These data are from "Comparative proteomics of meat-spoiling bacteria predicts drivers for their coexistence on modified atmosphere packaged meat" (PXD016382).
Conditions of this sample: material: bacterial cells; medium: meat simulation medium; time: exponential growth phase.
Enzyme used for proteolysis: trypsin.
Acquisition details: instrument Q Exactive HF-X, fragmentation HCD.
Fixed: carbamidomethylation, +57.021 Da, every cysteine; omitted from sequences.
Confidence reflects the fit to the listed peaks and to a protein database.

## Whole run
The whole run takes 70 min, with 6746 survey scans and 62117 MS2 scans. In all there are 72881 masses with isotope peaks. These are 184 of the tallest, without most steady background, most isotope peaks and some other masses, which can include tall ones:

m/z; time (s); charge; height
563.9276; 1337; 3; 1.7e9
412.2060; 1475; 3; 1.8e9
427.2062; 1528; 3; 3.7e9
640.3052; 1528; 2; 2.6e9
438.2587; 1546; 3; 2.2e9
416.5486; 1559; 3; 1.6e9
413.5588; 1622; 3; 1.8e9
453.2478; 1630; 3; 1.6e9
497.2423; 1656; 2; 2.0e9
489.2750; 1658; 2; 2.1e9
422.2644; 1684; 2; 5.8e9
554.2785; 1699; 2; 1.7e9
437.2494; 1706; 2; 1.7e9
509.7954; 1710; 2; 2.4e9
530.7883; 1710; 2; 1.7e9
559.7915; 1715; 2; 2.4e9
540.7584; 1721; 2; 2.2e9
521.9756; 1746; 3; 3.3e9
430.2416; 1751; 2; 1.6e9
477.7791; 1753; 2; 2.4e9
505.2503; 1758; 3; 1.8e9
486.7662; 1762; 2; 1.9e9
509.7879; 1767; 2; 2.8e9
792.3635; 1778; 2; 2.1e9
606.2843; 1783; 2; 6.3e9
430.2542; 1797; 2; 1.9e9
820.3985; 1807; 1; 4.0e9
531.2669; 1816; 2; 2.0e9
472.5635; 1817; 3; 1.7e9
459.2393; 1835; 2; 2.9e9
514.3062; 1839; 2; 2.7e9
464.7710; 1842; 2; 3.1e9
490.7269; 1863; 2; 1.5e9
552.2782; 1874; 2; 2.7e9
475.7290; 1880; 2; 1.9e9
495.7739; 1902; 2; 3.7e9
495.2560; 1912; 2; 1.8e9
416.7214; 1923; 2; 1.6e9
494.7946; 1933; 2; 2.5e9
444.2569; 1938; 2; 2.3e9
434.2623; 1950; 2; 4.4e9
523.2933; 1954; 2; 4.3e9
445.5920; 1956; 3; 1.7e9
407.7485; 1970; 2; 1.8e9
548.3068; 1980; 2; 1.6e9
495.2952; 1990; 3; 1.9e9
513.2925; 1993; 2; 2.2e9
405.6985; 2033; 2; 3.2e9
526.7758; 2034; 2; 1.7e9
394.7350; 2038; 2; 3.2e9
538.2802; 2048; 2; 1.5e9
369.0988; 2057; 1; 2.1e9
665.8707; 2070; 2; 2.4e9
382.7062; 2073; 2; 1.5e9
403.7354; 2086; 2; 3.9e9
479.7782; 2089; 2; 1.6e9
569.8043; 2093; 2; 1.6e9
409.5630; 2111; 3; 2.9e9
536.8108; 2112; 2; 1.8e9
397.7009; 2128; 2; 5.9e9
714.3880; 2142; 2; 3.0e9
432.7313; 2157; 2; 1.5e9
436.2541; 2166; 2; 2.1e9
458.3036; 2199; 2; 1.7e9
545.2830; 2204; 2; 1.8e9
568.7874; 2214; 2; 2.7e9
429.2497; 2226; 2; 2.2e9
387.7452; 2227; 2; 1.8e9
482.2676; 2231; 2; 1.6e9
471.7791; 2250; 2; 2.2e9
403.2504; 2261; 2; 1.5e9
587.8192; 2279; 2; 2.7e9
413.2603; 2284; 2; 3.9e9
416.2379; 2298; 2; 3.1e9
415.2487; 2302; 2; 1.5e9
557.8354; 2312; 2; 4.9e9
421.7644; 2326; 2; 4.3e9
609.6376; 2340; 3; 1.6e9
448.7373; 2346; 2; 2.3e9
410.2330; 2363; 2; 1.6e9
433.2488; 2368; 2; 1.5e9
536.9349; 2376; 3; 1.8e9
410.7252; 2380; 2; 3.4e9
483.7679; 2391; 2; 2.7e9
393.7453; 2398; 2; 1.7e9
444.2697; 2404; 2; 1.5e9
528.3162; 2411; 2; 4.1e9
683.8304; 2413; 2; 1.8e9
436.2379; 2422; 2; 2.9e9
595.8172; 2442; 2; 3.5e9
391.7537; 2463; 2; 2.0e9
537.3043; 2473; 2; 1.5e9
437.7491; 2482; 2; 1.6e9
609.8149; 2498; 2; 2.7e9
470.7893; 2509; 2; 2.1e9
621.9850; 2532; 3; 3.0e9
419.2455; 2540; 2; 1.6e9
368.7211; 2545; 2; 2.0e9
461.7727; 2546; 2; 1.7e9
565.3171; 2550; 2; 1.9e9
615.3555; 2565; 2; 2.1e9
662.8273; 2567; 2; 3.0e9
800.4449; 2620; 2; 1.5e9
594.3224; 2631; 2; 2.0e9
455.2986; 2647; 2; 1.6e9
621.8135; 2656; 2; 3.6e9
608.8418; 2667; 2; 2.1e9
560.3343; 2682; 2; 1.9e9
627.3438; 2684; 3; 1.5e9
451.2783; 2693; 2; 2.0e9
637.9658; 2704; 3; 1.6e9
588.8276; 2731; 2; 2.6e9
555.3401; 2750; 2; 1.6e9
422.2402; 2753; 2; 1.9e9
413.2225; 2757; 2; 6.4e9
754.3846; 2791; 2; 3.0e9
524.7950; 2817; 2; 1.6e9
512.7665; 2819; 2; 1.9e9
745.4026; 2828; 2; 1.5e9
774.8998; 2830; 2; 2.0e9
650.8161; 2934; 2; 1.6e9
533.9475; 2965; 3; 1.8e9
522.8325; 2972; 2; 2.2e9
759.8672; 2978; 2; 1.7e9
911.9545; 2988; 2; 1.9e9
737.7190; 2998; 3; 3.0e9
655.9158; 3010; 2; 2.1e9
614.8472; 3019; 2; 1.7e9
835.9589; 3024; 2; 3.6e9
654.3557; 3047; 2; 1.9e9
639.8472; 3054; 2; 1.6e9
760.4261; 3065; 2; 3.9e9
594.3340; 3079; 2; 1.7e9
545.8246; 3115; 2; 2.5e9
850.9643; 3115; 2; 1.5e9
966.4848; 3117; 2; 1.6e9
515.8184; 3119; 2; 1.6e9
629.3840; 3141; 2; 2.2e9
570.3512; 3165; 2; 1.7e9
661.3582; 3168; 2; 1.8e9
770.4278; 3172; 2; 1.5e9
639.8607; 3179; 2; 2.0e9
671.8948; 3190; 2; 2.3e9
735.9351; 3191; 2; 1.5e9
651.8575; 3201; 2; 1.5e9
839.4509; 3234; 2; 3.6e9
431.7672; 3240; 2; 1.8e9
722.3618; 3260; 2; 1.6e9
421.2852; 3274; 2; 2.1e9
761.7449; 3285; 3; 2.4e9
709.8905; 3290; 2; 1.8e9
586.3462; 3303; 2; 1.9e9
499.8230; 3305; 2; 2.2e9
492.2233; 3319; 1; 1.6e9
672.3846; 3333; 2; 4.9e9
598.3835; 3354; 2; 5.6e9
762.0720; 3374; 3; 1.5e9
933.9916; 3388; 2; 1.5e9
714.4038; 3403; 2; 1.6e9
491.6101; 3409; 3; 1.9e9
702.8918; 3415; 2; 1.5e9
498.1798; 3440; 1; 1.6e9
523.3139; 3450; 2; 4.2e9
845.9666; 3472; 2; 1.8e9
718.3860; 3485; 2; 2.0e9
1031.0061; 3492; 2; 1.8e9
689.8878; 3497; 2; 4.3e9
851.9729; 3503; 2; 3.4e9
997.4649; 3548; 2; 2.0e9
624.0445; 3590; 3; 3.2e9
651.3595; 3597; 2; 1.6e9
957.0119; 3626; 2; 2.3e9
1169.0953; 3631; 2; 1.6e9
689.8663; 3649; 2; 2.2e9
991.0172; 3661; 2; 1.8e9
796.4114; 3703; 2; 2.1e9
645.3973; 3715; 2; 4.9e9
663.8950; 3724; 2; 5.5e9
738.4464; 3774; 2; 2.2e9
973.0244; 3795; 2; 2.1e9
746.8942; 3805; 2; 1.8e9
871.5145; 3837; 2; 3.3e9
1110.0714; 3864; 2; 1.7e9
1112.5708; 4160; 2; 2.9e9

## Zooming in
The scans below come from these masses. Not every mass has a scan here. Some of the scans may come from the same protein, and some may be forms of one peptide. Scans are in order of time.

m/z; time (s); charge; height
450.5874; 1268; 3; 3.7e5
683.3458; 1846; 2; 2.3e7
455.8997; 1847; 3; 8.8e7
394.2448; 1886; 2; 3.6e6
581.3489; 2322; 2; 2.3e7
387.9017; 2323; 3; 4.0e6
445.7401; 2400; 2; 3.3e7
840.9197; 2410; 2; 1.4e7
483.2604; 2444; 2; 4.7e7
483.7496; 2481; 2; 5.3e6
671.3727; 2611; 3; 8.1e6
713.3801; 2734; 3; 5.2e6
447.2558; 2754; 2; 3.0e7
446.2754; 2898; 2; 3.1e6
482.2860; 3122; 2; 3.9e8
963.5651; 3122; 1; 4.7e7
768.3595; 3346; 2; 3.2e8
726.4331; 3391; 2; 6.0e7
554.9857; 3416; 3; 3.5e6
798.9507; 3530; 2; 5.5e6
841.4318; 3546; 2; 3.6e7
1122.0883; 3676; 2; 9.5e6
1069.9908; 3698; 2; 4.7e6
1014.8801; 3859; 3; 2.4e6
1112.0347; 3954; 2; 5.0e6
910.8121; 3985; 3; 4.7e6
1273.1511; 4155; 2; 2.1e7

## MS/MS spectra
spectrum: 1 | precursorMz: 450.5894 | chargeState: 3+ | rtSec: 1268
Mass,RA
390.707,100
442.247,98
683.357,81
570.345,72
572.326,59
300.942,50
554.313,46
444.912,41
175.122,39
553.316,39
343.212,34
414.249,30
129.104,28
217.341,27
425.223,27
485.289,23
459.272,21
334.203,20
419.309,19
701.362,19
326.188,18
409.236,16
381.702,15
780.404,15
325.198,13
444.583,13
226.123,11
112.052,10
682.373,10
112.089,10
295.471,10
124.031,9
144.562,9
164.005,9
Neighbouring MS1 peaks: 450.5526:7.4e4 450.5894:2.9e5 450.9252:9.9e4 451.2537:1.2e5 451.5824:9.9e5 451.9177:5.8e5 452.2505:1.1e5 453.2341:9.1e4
Interpreted peaks: no assignments
Best candidate: no peptide assigned

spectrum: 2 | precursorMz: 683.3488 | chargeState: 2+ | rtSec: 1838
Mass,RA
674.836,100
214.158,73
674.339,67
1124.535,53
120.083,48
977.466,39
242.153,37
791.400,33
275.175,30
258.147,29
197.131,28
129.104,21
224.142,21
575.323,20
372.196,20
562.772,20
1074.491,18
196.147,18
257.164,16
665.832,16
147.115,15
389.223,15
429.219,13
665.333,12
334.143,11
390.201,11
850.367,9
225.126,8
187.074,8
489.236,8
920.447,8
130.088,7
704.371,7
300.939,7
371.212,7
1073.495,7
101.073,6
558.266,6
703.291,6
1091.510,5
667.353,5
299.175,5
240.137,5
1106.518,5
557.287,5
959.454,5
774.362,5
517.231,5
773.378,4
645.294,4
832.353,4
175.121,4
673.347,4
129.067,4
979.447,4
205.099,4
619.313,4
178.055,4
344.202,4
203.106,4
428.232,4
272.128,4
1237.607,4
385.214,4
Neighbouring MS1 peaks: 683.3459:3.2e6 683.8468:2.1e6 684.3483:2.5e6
Interpreted peaks: y1+ at 147.115 | y2+ at 275.175 | y3+ at 390.201 | y5+ at 575.323 | y6+ at 704.371 | y7+ at 791.400 | y8+ at 920.447 | y9+ at 977.466 | y9++ at 489.236 | y10+ at 1124.535 | y10++ at 562.772 | y11++ at 619.313 | b2+ at 242.153 | b3+ at 389.223 | b10+ at 1091.510 | y1-H2O+ at 129.104 | y1-NH3+ at 130.088 | y2-H2O+ at 257.164 | y2-NH3+ at 258.147 | y10-H2O+ at 1106.518 | b2-H2O+ at 224.142 | b2-NH3+ at 225.126 | b3-H2O+ at 371.212 | b3-NH3+ at 372.196 | b4-H2O+ at 428.232 | b4-NH3+ at 429.219 | b5-NH3+ at 558.266 | b6-NH3+ at 645.294 | b9-NH3+ at 959.454 | b10-H2O+ at 1073.495 | b10-NH3+ at 1074.491 | a1+ at 101.073 | a2+ at 214.158 | parent-H2O++ at 674.339 | parent-NH3++ at 674.836 | internal GE at 187.074 | internal FG at 205.099 | internal FGE at 334.143 | immonium F at 120.083
Best candidate: QLFGESEGKDQK, probability 99%
From: Glucose-6-phosphate isomerase (pgi, A0A2R8A240)

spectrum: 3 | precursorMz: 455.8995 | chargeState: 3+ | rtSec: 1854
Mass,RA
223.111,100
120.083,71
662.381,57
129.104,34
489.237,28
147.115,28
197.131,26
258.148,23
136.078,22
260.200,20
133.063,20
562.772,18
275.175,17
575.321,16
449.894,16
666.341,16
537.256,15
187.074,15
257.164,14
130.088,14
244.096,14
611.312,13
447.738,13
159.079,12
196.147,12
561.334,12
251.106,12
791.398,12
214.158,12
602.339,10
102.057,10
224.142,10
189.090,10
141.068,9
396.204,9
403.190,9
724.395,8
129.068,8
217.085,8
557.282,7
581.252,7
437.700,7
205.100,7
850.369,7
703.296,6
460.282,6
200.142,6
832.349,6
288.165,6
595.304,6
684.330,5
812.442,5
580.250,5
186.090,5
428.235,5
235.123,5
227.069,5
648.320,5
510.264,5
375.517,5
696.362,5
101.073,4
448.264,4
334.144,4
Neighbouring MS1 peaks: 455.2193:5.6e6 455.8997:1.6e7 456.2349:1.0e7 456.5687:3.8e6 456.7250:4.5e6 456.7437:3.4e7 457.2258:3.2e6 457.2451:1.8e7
The same neutral mass as scan 2, in a different charge state and at about the same time. The peaks in common include scan 2's y1+, y2+, y5+, y7+, y9++ and y10++.
Interpreted peaks: y1+ at 147.115 | y2+ at 275.175 | y5+ at 575.321 | y5++ at 288.165 | y7+ at 791.398 | y7++ at 396.204 | y9++ at 489.237 | y10++ at 562.772 | y10+++ at 375.517 | y1-H2O+ at 129.104 | y1-NH3+ at 130.088 | y2-H2O+ at 257.164 | y2-NH3+ at 258.148 | b2-H2O+ at 224.142 | b4-H2O+ at 428.235 | b5-H2O+ at 557.282 | b10-H2O++ at 537.256 | a1+ at 101.073 | a2+ at 214.158 | parent-H2O+++ at 449.894 | internal FGE at 334.144 | immonium E at 102.057 | immonium F at 120.083
Best candidate: QLFGESEGKDQK, probability 99%
From: Glucose-6-phosphate isomerase (pgi, A0A2R8A240)

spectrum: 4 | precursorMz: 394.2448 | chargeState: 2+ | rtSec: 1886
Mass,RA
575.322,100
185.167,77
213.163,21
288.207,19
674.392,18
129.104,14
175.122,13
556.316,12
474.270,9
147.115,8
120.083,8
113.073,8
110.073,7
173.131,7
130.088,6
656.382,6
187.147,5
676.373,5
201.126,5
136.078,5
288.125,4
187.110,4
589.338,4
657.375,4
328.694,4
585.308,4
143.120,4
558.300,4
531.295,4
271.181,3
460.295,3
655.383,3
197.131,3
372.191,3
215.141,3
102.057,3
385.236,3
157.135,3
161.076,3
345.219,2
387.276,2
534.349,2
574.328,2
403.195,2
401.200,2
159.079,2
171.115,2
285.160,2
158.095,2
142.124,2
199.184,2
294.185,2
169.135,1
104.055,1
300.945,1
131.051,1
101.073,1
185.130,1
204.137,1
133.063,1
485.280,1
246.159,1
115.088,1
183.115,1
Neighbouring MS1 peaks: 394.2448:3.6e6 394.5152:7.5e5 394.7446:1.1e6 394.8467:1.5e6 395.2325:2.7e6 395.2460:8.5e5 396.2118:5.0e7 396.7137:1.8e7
Interpreted peaks: y1+ at 175.122 | y2+ at 288.207 | y4+ at 474.270 | y5+ at 575.322 | y6+ at 674.392 | b2+ at 213.163 | y1-NH3+ at 158.095 | y2-NH3+ at 271.181 | y5-NH3+ at 558.300 | y6-H2O+ at 656.382 | y6-H2O++ at 328.694 | a2+ at 185.167 | parent-H2O++ at 385.236 | internal TG at 159.079 | internal VT-CO at 173.131 | internal VT-H2O at 183.115 | internal VT at 201.126 | internal TGE at 288.125 | immonium E at 102.057
Best candidate: IVTGEIR, probability 90%
From: Oxidoreductase (CKN69_06945, A0A7Z8CYG9)

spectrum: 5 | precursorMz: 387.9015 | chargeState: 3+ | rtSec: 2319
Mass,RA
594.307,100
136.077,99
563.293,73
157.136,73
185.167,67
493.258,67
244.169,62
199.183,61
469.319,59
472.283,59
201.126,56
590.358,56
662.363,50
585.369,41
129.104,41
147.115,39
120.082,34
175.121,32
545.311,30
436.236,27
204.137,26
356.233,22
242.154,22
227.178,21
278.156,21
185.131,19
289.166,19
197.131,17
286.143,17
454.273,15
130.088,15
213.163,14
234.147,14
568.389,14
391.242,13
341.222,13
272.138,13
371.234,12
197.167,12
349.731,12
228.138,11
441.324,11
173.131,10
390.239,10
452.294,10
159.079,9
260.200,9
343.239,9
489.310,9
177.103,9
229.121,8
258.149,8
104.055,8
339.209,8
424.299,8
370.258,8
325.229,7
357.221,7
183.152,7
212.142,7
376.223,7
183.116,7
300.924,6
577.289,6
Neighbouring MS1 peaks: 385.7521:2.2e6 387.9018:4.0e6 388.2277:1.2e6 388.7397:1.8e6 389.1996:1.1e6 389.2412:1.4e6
Interpreted peaks: y1+ at 175.121 | y2+ at 289.166 | y3+ at 436.236 | y4+ at 493.258 | y5+ at 594.307 | b3+ at 356.233 | b4+ at 469.319 | b5+ at 568.389 | y2-NH3+ at 272.138 | b3-NH3+ at 339.209 | b4-NH3+ at 452.294 | a4+ at 441.324 | internal VTG at 258.149 | internal VQL at 341.222 | internal LVTG at 371.234 | immonium F at 120.082
Best candidate: KVQLVTGFNR, probability 99%
From: Oxidoreductase (CKN69_06945, A0A7Z8CYG9)

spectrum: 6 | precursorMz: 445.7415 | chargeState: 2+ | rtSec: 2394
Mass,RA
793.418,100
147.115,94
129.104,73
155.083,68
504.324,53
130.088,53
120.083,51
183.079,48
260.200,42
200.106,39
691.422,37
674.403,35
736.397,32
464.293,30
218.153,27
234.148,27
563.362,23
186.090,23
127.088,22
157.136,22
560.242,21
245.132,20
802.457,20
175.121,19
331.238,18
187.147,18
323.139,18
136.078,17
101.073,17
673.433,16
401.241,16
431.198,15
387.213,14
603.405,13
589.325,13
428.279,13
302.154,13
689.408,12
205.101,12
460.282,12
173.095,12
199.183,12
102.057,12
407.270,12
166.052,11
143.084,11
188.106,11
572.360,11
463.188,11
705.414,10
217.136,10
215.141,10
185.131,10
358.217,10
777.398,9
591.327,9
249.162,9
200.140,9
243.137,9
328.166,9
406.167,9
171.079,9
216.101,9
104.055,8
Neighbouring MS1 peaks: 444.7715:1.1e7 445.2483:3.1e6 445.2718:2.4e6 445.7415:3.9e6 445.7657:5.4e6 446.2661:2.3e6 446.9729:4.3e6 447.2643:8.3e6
Interpreted peaks: y1+ at 147.115 | y2+ at 218.153 | y3+ at 331.238 | y4+ at 460.282 | y5+ at 589.325 | y6+ at 736.397 | y7+ at 793.418 | b2+ at 155.083 | b3+ at 302.154 | b4+ at 431.198 | b5+ at 560.242 | y1-H2O+ at 129.104 | y1-NH3+ at 130.088 | a2+ at 127.088 | internal FEE at 406.167 | internal GFEE at 463.188 | immonium E at 102.057 | immonium F at 120.083
Best candidate: PGFEELAK, probability 99%
From: Glucose-6-phosphate isomerase (pgi, A0A2R8A240)

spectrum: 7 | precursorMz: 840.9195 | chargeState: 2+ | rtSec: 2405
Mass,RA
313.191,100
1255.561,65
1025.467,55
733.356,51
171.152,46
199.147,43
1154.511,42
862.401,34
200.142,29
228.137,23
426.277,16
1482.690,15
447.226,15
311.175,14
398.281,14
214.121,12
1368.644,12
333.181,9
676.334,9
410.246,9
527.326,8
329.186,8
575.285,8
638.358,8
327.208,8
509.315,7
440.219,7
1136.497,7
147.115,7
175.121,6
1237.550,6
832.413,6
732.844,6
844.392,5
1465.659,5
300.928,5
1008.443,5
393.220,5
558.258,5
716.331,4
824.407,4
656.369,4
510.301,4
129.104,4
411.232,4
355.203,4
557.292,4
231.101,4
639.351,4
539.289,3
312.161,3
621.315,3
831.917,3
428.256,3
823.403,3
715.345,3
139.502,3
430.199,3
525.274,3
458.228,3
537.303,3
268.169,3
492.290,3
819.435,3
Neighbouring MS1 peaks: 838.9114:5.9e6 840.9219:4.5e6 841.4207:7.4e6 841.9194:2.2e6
Interpreted peaks: y1+ at 147.115 | y3+ at 333.181 | y4+ at 447.226 | y5+ at 575.285 | y6+ at 676.334 | y7+ at 733.356 | y8+ at 862.401 | y9+ at 1025.467 | y10+ at 1154.511 | y11+ at 1255.561 | y12+ at 1368.644 | y13+ at 1482.690 | b2+ at 199.147 | b3+ at 313.191 | b4+ at 426.277 | b5+ at 527.326 | b6+ at 656.369 | b7+ at 819.435 | y1-H2O+ at 129.104 | y4-NH3+ at 430.199 | y5-NH3+ at 558.258 | y7-H2O+ at 715.345 | y7-NH3+ at 716.331 | y8-H2O+ at 844.392 | y9-NH3+ at 1008.443 | y10-H2O+ at 1136.497 | y11-H2O+ at 1237.550 | y13-NH3+ at 1465.659 | y13-H2O++ at 732.844 | b5-H2O+ at 509.315 | b5-NH3+ at 510.301 | b6-H2O+ at 638.358 | a2+ at 171.152 | a4+ at 398.281 | parent-H2O++ at 831.917 | parent-NH3++ at 832.413 | internal NL-CO at 200.142 | internal VN at 214.121 | internal NL at 228.137 | internal TE at 231.101 | internal NLT-H2O at 311.175 | internal VNL at 327.208 | internal NLT at 329.186 | internal VNLT at 428.256 | internal NLTE at 458.228
Best candidate: VVNLTEYEGTQNGEK, probability 99%
From: Oxidoreductase (CKN69_06945, A0A7Z8CYG9)

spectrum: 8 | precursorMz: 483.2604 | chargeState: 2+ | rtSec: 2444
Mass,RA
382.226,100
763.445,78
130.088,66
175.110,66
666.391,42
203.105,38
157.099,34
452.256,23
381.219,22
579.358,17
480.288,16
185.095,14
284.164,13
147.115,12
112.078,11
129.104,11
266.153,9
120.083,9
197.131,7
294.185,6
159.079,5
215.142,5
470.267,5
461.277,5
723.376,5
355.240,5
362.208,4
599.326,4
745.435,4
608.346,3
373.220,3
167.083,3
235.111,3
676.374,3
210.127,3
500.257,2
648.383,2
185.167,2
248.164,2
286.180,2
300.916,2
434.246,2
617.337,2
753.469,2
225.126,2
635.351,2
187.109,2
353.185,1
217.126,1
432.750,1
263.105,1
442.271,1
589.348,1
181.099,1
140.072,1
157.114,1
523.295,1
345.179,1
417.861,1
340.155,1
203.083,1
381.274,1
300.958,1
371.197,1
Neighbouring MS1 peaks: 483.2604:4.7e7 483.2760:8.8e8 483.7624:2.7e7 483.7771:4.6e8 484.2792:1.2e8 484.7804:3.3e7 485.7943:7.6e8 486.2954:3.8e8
Interpreted peaks: y1+ at 147.115 | y2+ at 248.164 | y3+ at 362.208 | y4+ at 461.277 | y5+ at 608.346 | y6+ at 723.376 | y1-H2O+ at 129.104 | y1-NH3+ at 130.088 | y3-NH3+ at 345.179 | y6-H2O++ at 353.185 | b2-H2O+ at 225.126 | b3-H2O+ at 340.155 | a2+ at 215.142 | immonium F at 120.083
Best candidate: EIDFVNTK, probability 90%
From: Glucose-6-phosphate isomerase (pgi, A0A2R8A240)
Likely interfering peptide: TTPSVVSFK (2+), giving b2+ at 203.105 | y2+ at 294.185 | y3+ at 381.219 | y4+ at 480.288 | y5+ at 579.358 | y6+ at 666.391 | y7+ at 763.445

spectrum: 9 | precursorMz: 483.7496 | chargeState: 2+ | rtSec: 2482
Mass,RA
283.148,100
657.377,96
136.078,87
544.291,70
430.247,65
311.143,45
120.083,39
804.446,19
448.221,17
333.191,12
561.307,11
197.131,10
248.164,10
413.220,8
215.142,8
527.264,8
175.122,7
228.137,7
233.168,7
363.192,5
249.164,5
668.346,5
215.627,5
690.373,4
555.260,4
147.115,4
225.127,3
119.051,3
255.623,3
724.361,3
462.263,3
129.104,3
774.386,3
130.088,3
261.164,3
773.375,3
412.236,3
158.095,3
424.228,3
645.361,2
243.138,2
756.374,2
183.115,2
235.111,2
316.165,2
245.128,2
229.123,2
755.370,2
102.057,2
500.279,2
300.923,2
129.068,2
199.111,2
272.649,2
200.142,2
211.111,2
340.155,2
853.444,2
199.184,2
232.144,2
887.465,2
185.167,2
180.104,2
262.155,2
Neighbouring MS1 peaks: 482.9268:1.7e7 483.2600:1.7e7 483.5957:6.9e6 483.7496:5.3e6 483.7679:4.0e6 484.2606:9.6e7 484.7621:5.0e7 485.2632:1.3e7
Against scan 8, the neutral mass is about 0.98 Da heavier. Recurring here: that scan's y1+ and y2+. Shifted by that mass: scan 8's y3+ to 363.192, y4+ to 462.263, y6+ to 724.361.
Interpreted peaks: y1+ at 147.115 | y2+ at 248.164 | y3+ at 363.192 | y4+ at 462.263 | y6+ at 724.361 | b2+ at 243.138 | y1-H2O+ at 129.104 | y1-NH3+ at 130.088 | b2-H2O+ at 225.127 | b3-H2O+ at 340.155 | a1+ at 102.057 | a2+ at 215.142 | immonium F at 120.083
Best candidate: EIDFVN[Deamidated]TK, probability 80%
From: Glucose-6-phosphate isomerase (pgi, A0A2R8A240), if the peptide is right

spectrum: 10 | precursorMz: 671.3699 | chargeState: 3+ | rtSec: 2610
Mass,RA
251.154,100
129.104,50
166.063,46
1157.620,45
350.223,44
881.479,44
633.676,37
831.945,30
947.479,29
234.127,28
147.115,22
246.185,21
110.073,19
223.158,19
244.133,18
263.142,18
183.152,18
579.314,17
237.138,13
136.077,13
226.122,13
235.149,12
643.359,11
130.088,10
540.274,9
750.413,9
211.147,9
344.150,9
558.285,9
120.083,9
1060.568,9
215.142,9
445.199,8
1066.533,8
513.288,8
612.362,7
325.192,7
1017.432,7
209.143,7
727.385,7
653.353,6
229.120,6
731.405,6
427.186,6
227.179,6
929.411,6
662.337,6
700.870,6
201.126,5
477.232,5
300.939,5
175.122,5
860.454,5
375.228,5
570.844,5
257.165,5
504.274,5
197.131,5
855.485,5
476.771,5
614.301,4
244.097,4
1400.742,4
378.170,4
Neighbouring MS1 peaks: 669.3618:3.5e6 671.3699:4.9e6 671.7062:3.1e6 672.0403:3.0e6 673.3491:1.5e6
Interpreted peaks: y1+ at 147.115 | y2+ at 246.185 | y3+ at 375.228 | y4+ at 504.274 | y6+ at 731.405 | y7+ at 860.454 | y8+ at 947.479 | y9+ at 1060.568 | y10+ at 1157.620 | y10++ at 579.314 | y11++ at 643.359 | y12+ at 1400.742 | y12++ at 700.870 | y13++ at 750.413 | y14++ at 831.945 | y15++ at 881.479 | y16+++ at 633.676 | b2+ at 251.154 | b3+ at 350.223 | b4+ at 513.288 | b5+ at 612.362 | b6+ at 727.385 | b7+ at 855.485 | b8++ at 476.771 | y1-H2O+ at 129.104 | y1-NH3+ at 130.088 | a2+ at 223.158 | internal PI-CO at 183.152 | internal IS at 201.126 | internal HV-CO at 209.143 | internal PI at 211.147 | internal EV at 229.120 | internal VY-CO at 235.149 | internal HV at 237.138 | internal EN at 244.097 | internal DK at 244.133 | internal VY at 263.142 | internal YVD at 378.170 | immonium H at 110.073 | immonium Y at 136.077
Best candidate: IHVYVDKPISENLEEVK, probability 99%
From: Oxidoreductase (CKN69_06945, A0A7Z8CYG9)

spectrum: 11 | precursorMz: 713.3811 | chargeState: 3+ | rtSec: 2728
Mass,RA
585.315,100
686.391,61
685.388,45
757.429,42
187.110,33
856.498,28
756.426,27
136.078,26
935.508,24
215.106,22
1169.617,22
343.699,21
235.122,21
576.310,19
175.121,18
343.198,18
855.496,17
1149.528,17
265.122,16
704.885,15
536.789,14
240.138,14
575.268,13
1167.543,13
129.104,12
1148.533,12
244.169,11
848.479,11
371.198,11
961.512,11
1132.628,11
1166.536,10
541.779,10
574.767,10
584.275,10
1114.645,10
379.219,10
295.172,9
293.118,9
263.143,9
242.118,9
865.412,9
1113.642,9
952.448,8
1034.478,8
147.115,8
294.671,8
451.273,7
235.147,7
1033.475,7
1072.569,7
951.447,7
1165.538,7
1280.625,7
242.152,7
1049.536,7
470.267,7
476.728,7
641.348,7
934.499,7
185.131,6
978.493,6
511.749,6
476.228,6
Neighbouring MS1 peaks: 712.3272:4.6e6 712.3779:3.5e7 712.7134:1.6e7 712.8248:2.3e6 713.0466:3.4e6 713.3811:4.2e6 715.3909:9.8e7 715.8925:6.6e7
Interpreted peaks: no assignments
Best candidate: no peptide assigned

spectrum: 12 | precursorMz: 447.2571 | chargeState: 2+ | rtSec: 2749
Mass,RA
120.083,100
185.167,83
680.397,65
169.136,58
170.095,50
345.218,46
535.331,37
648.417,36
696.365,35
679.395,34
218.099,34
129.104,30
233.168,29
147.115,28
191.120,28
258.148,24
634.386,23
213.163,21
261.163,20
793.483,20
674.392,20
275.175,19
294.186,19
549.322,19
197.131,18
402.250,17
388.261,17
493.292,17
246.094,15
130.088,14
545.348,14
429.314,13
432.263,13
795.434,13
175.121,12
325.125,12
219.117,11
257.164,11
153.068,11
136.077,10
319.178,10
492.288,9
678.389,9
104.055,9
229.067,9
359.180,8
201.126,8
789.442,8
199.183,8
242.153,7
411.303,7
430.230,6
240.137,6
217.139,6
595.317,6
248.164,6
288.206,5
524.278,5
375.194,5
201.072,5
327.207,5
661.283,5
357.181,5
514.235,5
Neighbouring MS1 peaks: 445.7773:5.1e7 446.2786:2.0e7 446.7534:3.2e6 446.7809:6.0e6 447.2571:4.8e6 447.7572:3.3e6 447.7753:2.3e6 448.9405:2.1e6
Interpreted peaks: y1+ at 147.115 | y2+ at 275.175 | y3+ at 388.261 | y4+ at 535.331 | y5+ at 648.417 | b2+ at 246.094 | b3+ at 359.180 | y1-H2O+ at 129.104 | y1-NH3+ at 130.088 | y2-H2O+ at 257.164 | y2-NH3+ at 258.148 | b2-NH3+ at 229.067 | a2+ at 218.099 | immonium M at 104.055 | immonium F at 120.083
Best candidate: NMLFIQK, probability 99%
From: Oxidoreductase (CKN69_06945, A0A7Z8CYG9)

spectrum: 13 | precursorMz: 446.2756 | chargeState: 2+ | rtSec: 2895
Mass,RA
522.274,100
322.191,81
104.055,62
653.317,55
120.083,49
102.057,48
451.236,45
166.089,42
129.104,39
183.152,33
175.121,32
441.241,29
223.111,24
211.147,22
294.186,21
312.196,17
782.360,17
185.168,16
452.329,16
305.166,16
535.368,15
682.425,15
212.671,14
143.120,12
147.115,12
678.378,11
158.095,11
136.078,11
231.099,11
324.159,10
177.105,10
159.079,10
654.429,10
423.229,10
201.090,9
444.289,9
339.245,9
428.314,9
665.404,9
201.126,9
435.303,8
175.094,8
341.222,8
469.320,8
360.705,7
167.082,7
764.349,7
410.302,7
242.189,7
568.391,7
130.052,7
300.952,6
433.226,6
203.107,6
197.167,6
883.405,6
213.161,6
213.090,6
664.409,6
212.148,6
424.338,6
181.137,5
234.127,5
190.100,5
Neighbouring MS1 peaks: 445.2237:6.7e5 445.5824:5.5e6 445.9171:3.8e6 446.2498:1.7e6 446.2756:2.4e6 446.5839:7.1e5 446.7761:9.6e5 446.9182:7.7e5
Compared with scan 5, the neutral mass is about 270.15 Da lighter. Shared peaks include that scan's b4+ and b5+. Shifted by that mass: that scan's y3+ to 166.089 (y1+ here), y4+ to 223.111 (y2+ here), y5+ to 324.159 (y3+ here).
Interpreted peaks: y1+ at 166.089 | y2+ at 223.111 | y3+ at 324.159 | y4+ at 423.229 | b4+ at 469.320 | b5+ at 568.391 | b2-NH3+ at 211.147 | immonium F at 120.083 | b2-NH3+ iso1 at 212.148
Best candidate: KVQLVTGF, probability 65%
From: Oxidoreductase (CKN69_06945, A0A7Z8CYG9), if the peptide is right

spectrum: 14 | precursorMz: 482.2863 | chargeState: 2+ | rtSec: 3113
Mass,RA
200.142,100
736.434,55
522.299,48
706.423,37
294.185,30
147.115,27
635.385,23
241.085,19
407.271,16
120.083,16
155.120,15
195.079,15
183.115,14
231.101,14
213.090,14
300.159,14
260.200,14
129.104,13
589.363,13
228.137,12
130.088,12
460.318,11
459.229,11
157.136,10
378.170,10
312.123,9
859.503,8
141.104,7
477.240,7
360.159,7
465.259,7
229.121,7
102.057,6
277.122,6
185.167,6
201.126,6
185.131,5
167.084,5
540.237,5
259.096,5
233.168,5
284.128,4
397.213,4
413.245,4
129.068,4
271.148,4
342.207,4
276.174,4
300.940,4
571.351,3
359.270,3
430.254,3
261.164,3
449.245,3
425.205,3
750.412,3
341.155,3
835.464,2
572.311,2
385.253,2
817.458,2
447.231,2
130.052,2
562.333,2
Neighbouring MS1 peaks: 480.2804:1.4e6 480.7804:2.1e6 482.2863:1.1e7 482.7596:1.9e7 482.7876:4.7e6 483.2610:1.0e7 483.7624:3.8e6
Interpreted peaks: y1+ at 147.115 | y2+ at 260.200 | y3+ at 359.270 | y4+ at 460.318 | y5+ at 589.363 | y6+ at 736.434 | b2+ at 228.137 | b7+ at 817.458 | y1-H2O+ at 129.104 | y1-NH3+ at 130.088 | y5-H2O+ at 571.351 | a2+ at 200.142 | internal FET-H2O at 360.159 | internal FET at 378.170 | internal FETV at 477.240 | immonium E at 102.057 | immonium F at 120.083
Best candidate: NIFETVIK, probability 99%
From: Glucose-6-phosphate isomerase (pgi, A0A2R8A240)
Likely interfering peptide: EEALDLFK (2+), giving b2+ at 259.096 | y2+ at 294.185 | y3+ at 407.271 | y4+ at 522.299 | y5+ at 635.385 | y6+ at 706.423 | y7+ at 835.464

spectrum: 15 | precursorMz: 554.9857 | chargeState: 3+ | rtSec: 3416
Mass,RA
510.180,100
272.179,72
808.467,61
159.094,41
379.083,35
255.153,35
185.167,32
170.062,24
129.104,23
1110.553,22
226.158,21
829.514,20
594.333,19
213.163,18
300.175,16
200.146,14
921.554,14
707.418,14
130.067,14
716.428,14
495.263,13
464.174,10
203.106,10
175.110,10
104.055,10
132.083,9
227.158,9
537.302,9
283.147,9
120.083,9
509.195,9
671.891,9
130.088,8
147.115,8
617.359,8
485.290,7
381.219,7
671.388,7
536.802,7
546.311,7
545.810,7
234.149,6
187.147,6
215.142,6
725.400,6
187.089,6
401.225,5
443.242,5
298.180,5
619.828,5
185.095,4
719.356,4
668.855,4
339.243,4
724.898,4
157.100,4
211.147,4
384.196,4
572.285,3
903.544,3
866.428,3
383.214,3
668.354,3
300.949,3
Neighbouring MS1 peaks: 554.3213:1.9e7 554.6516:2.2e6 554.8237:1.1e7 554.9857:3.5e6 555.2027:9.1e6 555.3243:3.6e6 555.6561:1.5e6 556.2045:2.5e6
Interpreted peaks: y4+ at 443.242 | y5+ at 572.285 | y6+ at 719.356 | y7+ at 866.428 | y9+ at 1110.553 | y10++ at 619.828 | y11++ at 668.354 | y12++ at 724.898 | b2+ at 213.163 | a2+ at 185.167 | immonium F at 120.083 | y11++ iso1 at 668.855 | y12++ iso1 at 725.400
Best candidate: IVLPKPFFFENGPR as its M+2 isotope, probability 90%
From: Alpha/beta fold hydrolase (MX635_08340, A0AAW8RBY9)

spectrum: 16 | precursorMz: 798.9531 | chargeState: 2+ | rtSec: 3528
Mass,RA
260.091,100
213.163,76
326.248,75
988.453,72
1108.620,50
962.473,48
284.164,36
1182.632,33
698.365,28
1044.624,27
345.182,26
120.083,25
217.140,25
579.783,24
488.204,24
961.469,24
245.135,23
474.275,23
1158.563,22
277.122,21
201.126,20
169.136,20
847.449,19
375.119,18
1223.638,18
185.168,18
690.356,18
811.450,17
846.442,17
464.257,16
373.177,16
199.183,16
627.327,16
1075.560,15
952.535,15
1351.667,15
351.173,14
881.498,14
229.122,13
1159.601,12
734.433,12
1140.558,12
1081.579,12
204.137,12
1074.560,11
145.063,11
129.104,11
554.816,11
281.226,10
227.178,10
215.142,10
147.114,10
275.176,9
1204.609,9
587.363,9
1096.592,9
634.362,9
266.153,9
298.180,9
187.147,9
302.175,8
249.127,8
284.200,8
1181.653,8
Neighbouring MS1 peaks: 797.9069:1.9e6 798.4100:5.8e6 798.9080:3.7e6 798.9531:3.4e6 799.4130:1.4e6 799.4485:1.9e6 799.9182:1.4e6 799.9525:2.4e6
Interpreted peaks: y1+ at 147.114 | y2+ at 204.137 | y3+ at 275.176 | y5+ at 474.275 | y6+ at 587.363 | y7+ at 734.433 | y8+ at 881.498 | y9+ at 952.535 | y10+ at 1081.579 | y11+ at 1182.632 | b2+ at 201.126 | b3+ at 302.175 | y1-H2O+ at 129.104 | b3-H2O+ at 284.164 | immonium F at 120.083
Best candidate: LSTITEAFFIAQAGK, probability 90%
From: Alpha/beta fold hydrolase (MX635_08340, A0AAW8RBY9)
Likely interfering peptide: SGDIDPSLIAYLM[Oxidation]GK (2+), giving b2+ at 145.063 | b3+ at 260.091 | y3+ at 351.173 | b4+ at 373.177 | y4+ at 464.257 | b5+ at 488.204 | y5+ at 627.327 | y6+ at 698.365 | y7+ at 811.450 | y10+ at 1108.620

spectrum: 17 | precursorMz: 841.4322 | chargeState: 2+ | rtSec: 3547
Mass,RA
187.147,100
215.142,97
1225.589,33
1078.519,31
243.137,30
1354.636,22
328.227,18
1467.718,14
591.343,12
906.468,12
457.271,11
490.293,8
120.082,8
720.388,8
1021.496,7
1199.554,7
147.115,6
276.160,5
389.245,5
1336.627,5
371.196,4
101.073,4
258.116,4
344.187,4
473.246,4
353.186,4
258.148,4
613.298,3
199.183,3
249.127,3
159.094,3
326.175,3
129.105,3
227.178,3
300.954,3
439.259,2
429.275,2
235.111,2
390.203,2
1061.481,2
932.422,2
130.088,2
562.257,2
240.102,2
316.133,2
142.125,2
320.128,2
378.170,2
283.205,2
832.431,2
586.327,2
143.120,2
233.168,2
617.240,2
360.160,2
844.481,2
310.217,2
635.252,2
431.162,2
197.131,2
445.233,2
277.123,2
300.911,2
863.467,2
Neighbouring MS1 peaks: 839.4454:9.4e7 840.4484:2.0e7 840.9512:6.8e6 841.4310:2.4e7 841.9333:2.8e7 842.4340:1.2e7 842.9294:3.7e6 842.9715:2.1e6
Interpreted peaks: y1+ at 147.115 | y2+ at 276.160 | y3+ at 389.245 | y4+ at 490.293 | y5+ at 591.343 | y6+ at 720.388 | y7+ at 906.468 | y8+ at 1021.496 | y9+ at 1078.519 | y10+ at 1225.589 | y10++ at 613.298 | y11+ at 1354.636 | y12+ at 1467.718 | b2+ at 215.142 | b3+ at 328.227 | b4+ at 457.271 | y1-H2O+ at 129.105 | y1-NH3+ at 130.088 | y2-H2O+ at 258.148 | y11-H2O+ at 1336.627 | b2-H2O+ at 197.131 | b3-H2O+ at 310.217 | b4-H2O+ at 439.259 | b5-H2O+ at 586.327 | a2+ at 187.147 | a4+ at 429.275 | parent-H2O++ at 832.431 | internal II-CO at 199.183 | internal II at 227.178 | internal IE at 243.137 | internal EF-CO at 249.127 | internal EF at 277.123 | internal WE at 316.133 | internal FGD at 320.128 | internal TLE-H2O at 326.175 | internal TLE at 344.187 | internal DWE at 431.162 | internal ETTL at 445.233 | immonium F at 120.082 | immonium W at 159.094
Best candidate: TIIEFGDWETTLEK, probability 99%
From: Oxidoreductase (CKN69_06945, A0A7Z8CYG9)

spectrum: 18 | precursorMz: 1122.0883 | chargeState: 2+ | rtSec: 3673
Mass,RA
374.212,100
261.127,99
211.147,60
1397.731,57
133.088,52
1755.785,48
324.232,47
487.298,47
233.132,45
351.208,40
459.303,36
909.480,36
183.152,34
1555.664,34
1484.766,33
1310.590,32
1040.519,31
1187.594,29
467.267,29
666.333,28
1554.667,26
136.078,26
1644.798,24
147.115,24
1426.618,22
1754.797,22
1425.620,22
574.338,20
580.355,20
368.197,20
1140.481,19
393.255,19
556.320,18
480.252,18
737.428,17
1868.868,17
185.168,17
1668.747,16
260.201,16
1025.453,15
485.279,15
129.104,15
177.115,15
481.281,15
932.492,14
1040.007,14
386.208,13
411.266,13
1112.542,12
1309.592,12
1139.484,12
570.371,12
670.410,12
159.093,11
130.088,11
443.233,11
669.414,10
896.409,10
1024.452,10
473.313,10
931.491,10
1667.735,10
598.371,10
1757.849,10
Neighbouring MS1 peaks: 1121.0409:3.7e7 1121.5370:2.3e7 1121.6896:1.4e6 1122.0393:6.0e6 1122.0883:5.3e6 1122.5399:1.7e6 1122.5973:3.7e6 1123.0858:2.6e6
Interpreted peaks: y1+ at 147.115 | y2+ at 260.201 | y4+ at 473.313 | y6+ at 737.428 | y8+ at 909.480 | y9+ at 1040.519 | y10+ at 1187.594 | y12+ at 1397.731 | y13+ at 1484.766 | y14+ at 1644.798 | b6+ at 485.279 | y1-H2O+ at 129.104 | y1-NH3+ at 130.088 | b6-H2O+ at 467.267 | b7-H2O+ at 580.355 | a2+ at 185.168 | immonium Y at 136.078
Best candidate: VLGGGTLCSPIFMGDYTNVLK as its M+1 isotope, probability 90%
From: a variant or close relative of Alpha/beta fold hydrolase (MX635_08340, A0AAW8RBY9)
Likely interfering peptide: YPIISIEDGLDENDWEGFK (2+), giving b2+ at 261.127 | y3+ at 351.208 | b3+ at 374.212 | y4+ at 480.252 | b4+ at 487.298 | y5+ at 666.333 | b8+ at 931.491 | y8+ at 1024.452 | y9+ at 1139.484 | y11+ at 1309.592

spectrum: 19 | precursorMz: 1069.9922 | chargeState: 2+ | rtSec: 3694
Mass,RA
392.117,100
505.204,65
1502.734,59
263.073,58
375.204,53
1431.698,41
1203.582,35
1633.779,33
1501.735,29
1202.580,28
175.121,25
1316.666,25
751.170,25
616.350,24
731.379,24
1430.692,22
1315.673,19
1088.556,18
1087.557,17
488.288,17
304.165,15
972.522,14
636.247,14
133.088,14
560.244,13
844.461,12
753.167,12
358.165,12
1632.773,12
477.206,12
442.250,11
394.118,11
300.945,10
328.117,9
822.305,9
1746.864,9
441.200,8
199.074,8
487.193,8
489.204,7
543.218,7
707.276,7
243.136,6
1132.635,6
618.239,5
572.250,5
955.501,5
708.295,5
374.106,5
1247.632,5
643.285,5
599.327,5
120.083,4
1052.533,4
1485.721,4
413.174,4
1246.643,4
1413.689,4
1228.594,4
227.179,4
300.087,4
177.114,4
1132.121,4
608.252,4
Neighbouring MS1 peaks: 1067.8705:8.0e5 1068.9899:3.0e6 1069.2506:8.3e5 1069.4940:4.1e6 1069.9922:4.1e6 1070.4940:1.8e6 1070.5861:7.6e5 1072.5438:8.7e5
Interpreted peaks: no assignments
Best candidate: no confident match

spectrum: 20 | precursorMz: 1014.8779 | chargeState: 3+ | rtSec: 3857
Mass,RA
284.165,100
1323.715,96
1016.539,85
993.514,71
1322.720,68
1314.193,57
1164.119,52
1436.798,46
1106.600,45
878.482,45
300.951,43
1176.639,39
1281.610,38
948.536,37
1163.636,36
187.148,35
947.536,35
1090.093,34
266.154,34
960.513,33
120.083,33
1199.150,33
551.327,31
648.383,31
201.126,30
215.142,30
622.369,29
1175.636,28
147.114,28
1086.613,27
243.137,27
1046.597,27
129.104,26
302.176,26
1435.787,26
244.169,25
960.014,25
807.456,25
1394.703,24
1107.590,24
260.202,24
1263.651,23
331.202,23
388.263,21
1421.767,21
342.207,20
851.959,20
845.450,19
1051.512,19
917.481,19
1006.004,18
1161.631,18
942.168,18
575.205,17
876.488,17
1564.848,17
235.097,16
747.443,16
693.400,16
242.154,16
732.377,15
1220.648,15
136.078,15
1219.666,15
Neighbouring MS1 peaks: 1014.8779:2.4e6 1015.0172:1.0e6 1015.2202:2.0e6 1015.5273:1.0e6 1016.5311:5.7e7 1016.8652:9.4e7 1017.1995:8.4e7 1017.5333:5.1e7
Interpreted peaks: y1+ at 147.114 | y2+ at 260.202 | y3+ at 388.263 | y4+ at 551.327 | y5+ at 622.369 | y6+ at 693.400 | y7+ at 807.456 | y8+ at 878.482 | y9+ at 993.514 | y10+ at 1106.600 | y11+ at 1219.666 | y13++ at 732.377 | y18++ at 960.014 | y19++ at 1016.539 | y20++ at 1090.093 | y21++ at 1163.636 | y22++ at 1199.150 | y23++ at 1263.651 | y24++ at 1314.193 | b2+ at 201.126 | b3+ at 302.176 | b12+ at 1322.720 | y1-H2O+ at 129.104 | y16-NH3++ at 851.959 | b3-H2O+ at 284.165 | b8-H2O+ at 845.450 | b11-H2O+ at 1176.639 | internal TI-CO at 187.148 | internal TI at 215.142 | internal QL at 242.154 | internal EL at 243.137 | internal LID at 342.207 | immonium F at 120.083 | immonium Y at 136.078 | y18++ iso1 at 960.513 | b12+ iso1 at 1323.715
Best candidate: LSTITEAFFIAQAGKDELIDANAAYQLK as its M+1 isotope, probability 99%
From: Alpha/beta fold hydrolase (MX635_08340, A0AAW8RBY9)

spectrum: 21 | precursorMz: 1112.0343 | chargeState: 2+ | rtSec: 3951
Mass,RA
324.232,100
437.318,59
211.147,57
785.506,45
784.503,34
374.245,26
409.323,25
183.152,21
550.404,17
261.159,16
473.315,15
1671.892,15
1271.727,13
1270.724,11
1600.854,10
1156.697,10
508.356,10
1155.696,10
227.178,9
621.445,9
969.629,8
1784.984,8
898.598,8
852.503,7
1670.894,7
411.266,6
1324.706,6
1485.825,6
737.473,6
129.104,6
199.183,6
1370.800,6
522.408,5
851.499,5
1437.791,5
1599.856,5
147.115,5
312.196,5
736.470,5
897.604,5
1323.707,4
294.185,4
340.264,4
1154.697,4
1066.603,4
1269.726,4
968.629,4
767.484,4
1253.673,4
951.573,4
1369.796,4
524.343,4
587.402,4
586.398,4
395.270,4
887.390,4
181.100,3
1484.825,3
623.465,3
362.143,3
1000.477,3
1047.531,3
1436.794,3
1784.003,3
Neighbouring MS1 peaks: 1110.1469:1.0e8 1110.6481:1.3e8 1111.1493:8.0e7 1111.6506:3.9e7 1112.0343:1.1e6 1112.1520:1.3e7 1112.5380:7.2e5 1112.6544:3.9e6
Interpreted peaks: no assignments
Best candidate: unidentified

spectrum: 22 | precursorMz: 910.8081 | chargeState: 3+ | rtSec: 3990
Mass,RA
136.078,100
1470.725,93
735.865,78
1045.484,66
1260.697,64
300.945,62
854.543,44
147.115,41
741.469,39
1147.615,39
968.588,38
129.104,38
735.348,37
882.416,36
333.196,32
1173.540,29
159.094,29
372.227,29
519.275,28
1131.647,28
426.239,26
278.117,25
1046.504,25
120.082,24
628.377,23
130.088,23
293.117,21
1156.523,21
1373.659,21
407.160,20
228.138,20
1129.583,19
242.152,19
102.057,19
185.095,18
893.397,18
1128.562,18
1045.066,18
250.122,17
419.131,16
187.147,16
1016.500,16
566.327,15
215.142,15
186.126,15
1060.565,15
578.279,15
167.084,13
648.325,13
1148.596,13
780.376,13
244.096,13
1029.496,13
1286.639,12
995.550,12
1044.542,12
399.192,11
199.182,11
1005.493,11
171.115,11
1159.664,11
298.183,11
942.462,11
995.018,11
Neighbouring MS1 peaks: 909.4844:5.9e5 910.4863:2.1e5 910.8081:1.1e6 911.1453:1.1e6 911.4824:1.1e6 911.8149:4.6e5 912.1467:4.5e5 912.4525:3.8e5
Interpreted peaks: y1+ at 147.115 | y2+ at 333.196 | y3+ at 519.275 | y4+ at 648.325 | y5+ at 735.348 | y6+ at 882.416 | y7+ at 1045.484 | y8+ at 1173.540 | y9+ at 1286.639 | y10+ at 1373.659 | y11+ at 1470.725 | y11++ at 735.865 | b2+ at 186.126 | b6+ at 628.377 | b7+ at 741.469 | b8+ at 854.543 | b9+ at 968.588 | b10+ at 1131.647 | b10++ at 566.327 | b11+ at 1260.697 | y1-H2O+ at 129.104 | y1-NH3+ at 130.088 | y8-NH3+ at 1156.523 | y8-H2O++ at 578.279 | internal PS-H2O at 167.084 | internal PS at 185.095 | internal IN at 228.138 | internal LQ at 242.152 | internal NY-CO at 250.122 | internal NY at 278.117 | internal YE at 293.117 | internal NYE at 407.160 | internal PSLQ at 426.239 | immonium E at 102.057 | immonium F at 120.082 | immonium Y at 136.078 | immonium W at 159.094
Best candidate: GKVTELLINYEPSLQYFSEWWK, probability 99%
From: Glucose-6-phosphate isomerase (pgi, A0A2R8A240)

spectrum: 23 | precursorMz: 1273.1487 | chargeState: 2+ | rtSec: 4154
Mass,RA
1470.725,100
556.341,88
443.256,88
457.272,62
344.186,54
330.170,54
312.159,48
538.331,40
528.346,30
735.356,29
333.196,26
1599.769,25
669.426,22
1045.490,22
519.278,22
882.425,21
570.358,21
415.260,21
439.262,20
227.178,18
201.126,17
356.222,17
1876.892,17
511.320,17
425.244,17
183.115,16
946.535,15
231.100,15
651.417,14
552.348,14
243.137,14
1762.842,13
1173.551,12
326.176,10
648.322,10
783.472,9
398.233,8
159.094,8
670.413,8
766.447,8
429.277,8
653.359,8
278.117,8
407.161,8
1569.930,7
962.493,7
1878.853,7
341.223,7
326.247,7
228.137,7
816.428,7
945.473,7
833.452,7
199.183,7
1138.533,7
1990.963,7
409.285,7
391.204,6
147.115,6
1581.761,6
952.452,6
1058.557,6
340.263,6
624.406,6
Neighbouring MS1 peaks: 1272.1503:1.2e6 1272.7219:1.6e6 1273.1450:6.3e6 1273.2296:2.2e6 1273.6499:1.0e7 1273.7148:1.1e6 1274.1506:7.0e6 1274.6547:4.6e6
Against scan 22, this peptide measures about 185.12 Da lighter. The peaks in common include scan 22's y2+, y3+, y4+, y5+, y6+, y7+, y8+ and y11+. Shifted by that mass: scan 22's b6+ to 443.256 (b4+ here), b7+ to 556.341 (b5+ here), b8+ to 669.426 (b6+ here), b9+ to 783.472 (b7+ here), b10+ to 946.535 (b8+ here).
Interpreted peaks: y1+ at 147.115 | y2+ at 333.196 | y3+ at 519.278 | y4+ at 648.322 | y5+ at 735.356 | y6+ at 882.425 | y7+ at 1045.490 | y8+ at 1173.551 | y11+ at 1470.725 | y12+ at 1599.769 | y13+ at 1762.842 | y14+ at 1876.892 | b2+ at 201.126 | b3+ at 330.170 | b4+ at 443.256 | b5+ at 556.341 | b6+ at 669.426 | b7+ at 783.472 | b8+ at 946.535 | y12-H2O+ at 1581.761 | b2-H2O+ at 183.115 | b3-H2O+ at 312.159 | b4-H2O+ at 425.244 | b5-H2O+ at 538.331 | b6-H2O+ at 651.417 | b7-NH3+ at 766.447 | b9-NH3+ at 1058.557 | a4+ at 415.260 | a5+ at 528.346 | internal LL-CO at 199.183 | internal LL at 227.178 | internal IN at 228.137 | internal TE at 231.100 | internal EL at 243.137 | internal NY at 278.117 | internal TEL-H2O at 326.176 | internal LLI at 340.263 | internal LIN at 341.223 | internal TEL at 344.186 | internal ELL at 356.222 | internal INY at 391.204 | internal NYE at 407.161 | internal TELL at 457.272 | immonium W at 159.094
Best candidate: VTELLINYEPSLQYFSEWWK, probability 99%
From: Glucose-6-phosphate isomerase (pgi, A0A2R8A240)

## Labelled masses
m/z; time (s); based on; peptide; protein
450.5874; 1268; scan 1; unlabelled; -
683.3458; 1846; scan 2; QLFGESEGKDQK; pgi
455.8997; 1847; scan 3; QLFGESEGKDQK; pgi
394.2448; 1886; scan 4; IVTGEIR; Oxidoreductase (A0A7Z8CYG9)
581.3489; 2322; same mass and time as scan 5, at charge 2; KVQLVTGFNR; Oxidoreductase (A0A7Z8CYG9)
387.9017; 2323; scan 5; KVQLVTGFNR; Oxidoreductase (A0A7Z8CYG9)
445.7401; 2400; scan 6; PGFEELAK; pgi
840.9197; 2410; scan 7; VVNLTEYEGTQNGEK; Oxidoreductase (A0A7Z8CYG9)
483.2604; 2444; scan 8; EIDFVNTK; pgi
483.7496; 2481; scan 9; EIDFVN[Deamidated]TK (uncertain); pgi, if the peptide is right
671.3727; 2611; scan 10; IHVYVDKPISENLEEVK; Oxidoreductase (A0A7Z8CYG9)
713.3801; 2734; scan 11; unlabelled; -
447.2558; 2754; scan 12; NMLFIQK; Oxidoreductase (A0A7Z8CYG9)
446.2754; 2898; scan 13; KVQLVTGF (uncertain); Oxidoreductase (A0A7Z8CYG9), if the peptide is right
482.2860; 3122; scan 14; NIFETVIK; pgi
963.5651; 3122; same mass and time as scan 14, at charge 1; NIFETVIK; pgi
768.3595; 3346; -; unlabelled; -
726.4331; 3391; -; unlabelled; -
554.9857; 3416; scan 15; IVLPKPFFFENGPR as its M+2 isotope; Alpha/beta fold hydrolase (A0AAW8RBY9)
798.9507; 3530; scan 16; LSTITEAFFIAQAGK; Alpha/beta fold hydrolase (A0AAW8RBY9)
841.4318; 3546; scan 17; TIIEFGDWETTLEK; Oxidoreductase (A0A7Z8CYG9)
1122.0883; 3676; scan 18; VLGGGTLCSPIFMGDYTNVLK as its M+1 isotope; a variant or close relative of Alpha/beta fold hydrolase (A0AAW8RBY9)
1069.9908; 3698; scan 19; unlabelled; -
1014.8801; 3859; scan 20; LSTITEAFFIAQAGKDELIDANAAYQLK as its M+1 isotope; Alpha/beta fold hydrolase (A0AAW8RBY9)
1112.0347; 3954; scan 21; unlabelled; -
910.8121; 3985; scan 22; GKVTELLINYEPSLQYFSEWWK; pgi
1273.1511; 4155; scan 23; VTELLINYEPSLQYFSEWWK; pgi

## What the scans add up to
- Scans 2, 3, 6, 8, 14, 22 and 23: 6 peptides of Glucose-6-phosphate isomerase (pgi, A0A2R8A240). These scans cover residues 264-297, 323-330, 357-364 and 435-442 of its 448 residues. Scan 9 may belong here too.
- Scans 4, 5, 7, 10, 12 and 17: 6 peptides of Oxidoreductase (CKN69_06945, A0A7Z8CYG9). These scans cover residues 88-104, 114-123, 139-145, 232-260 and 296-302 of its 305 residues. Scan 13 may belong here too.
- Scans 15, 16, 18 and 20: 4 peptides of Alpha/beta fold hydrolase (MX635_08340, A0AAW8RBY9) or of its close relatives.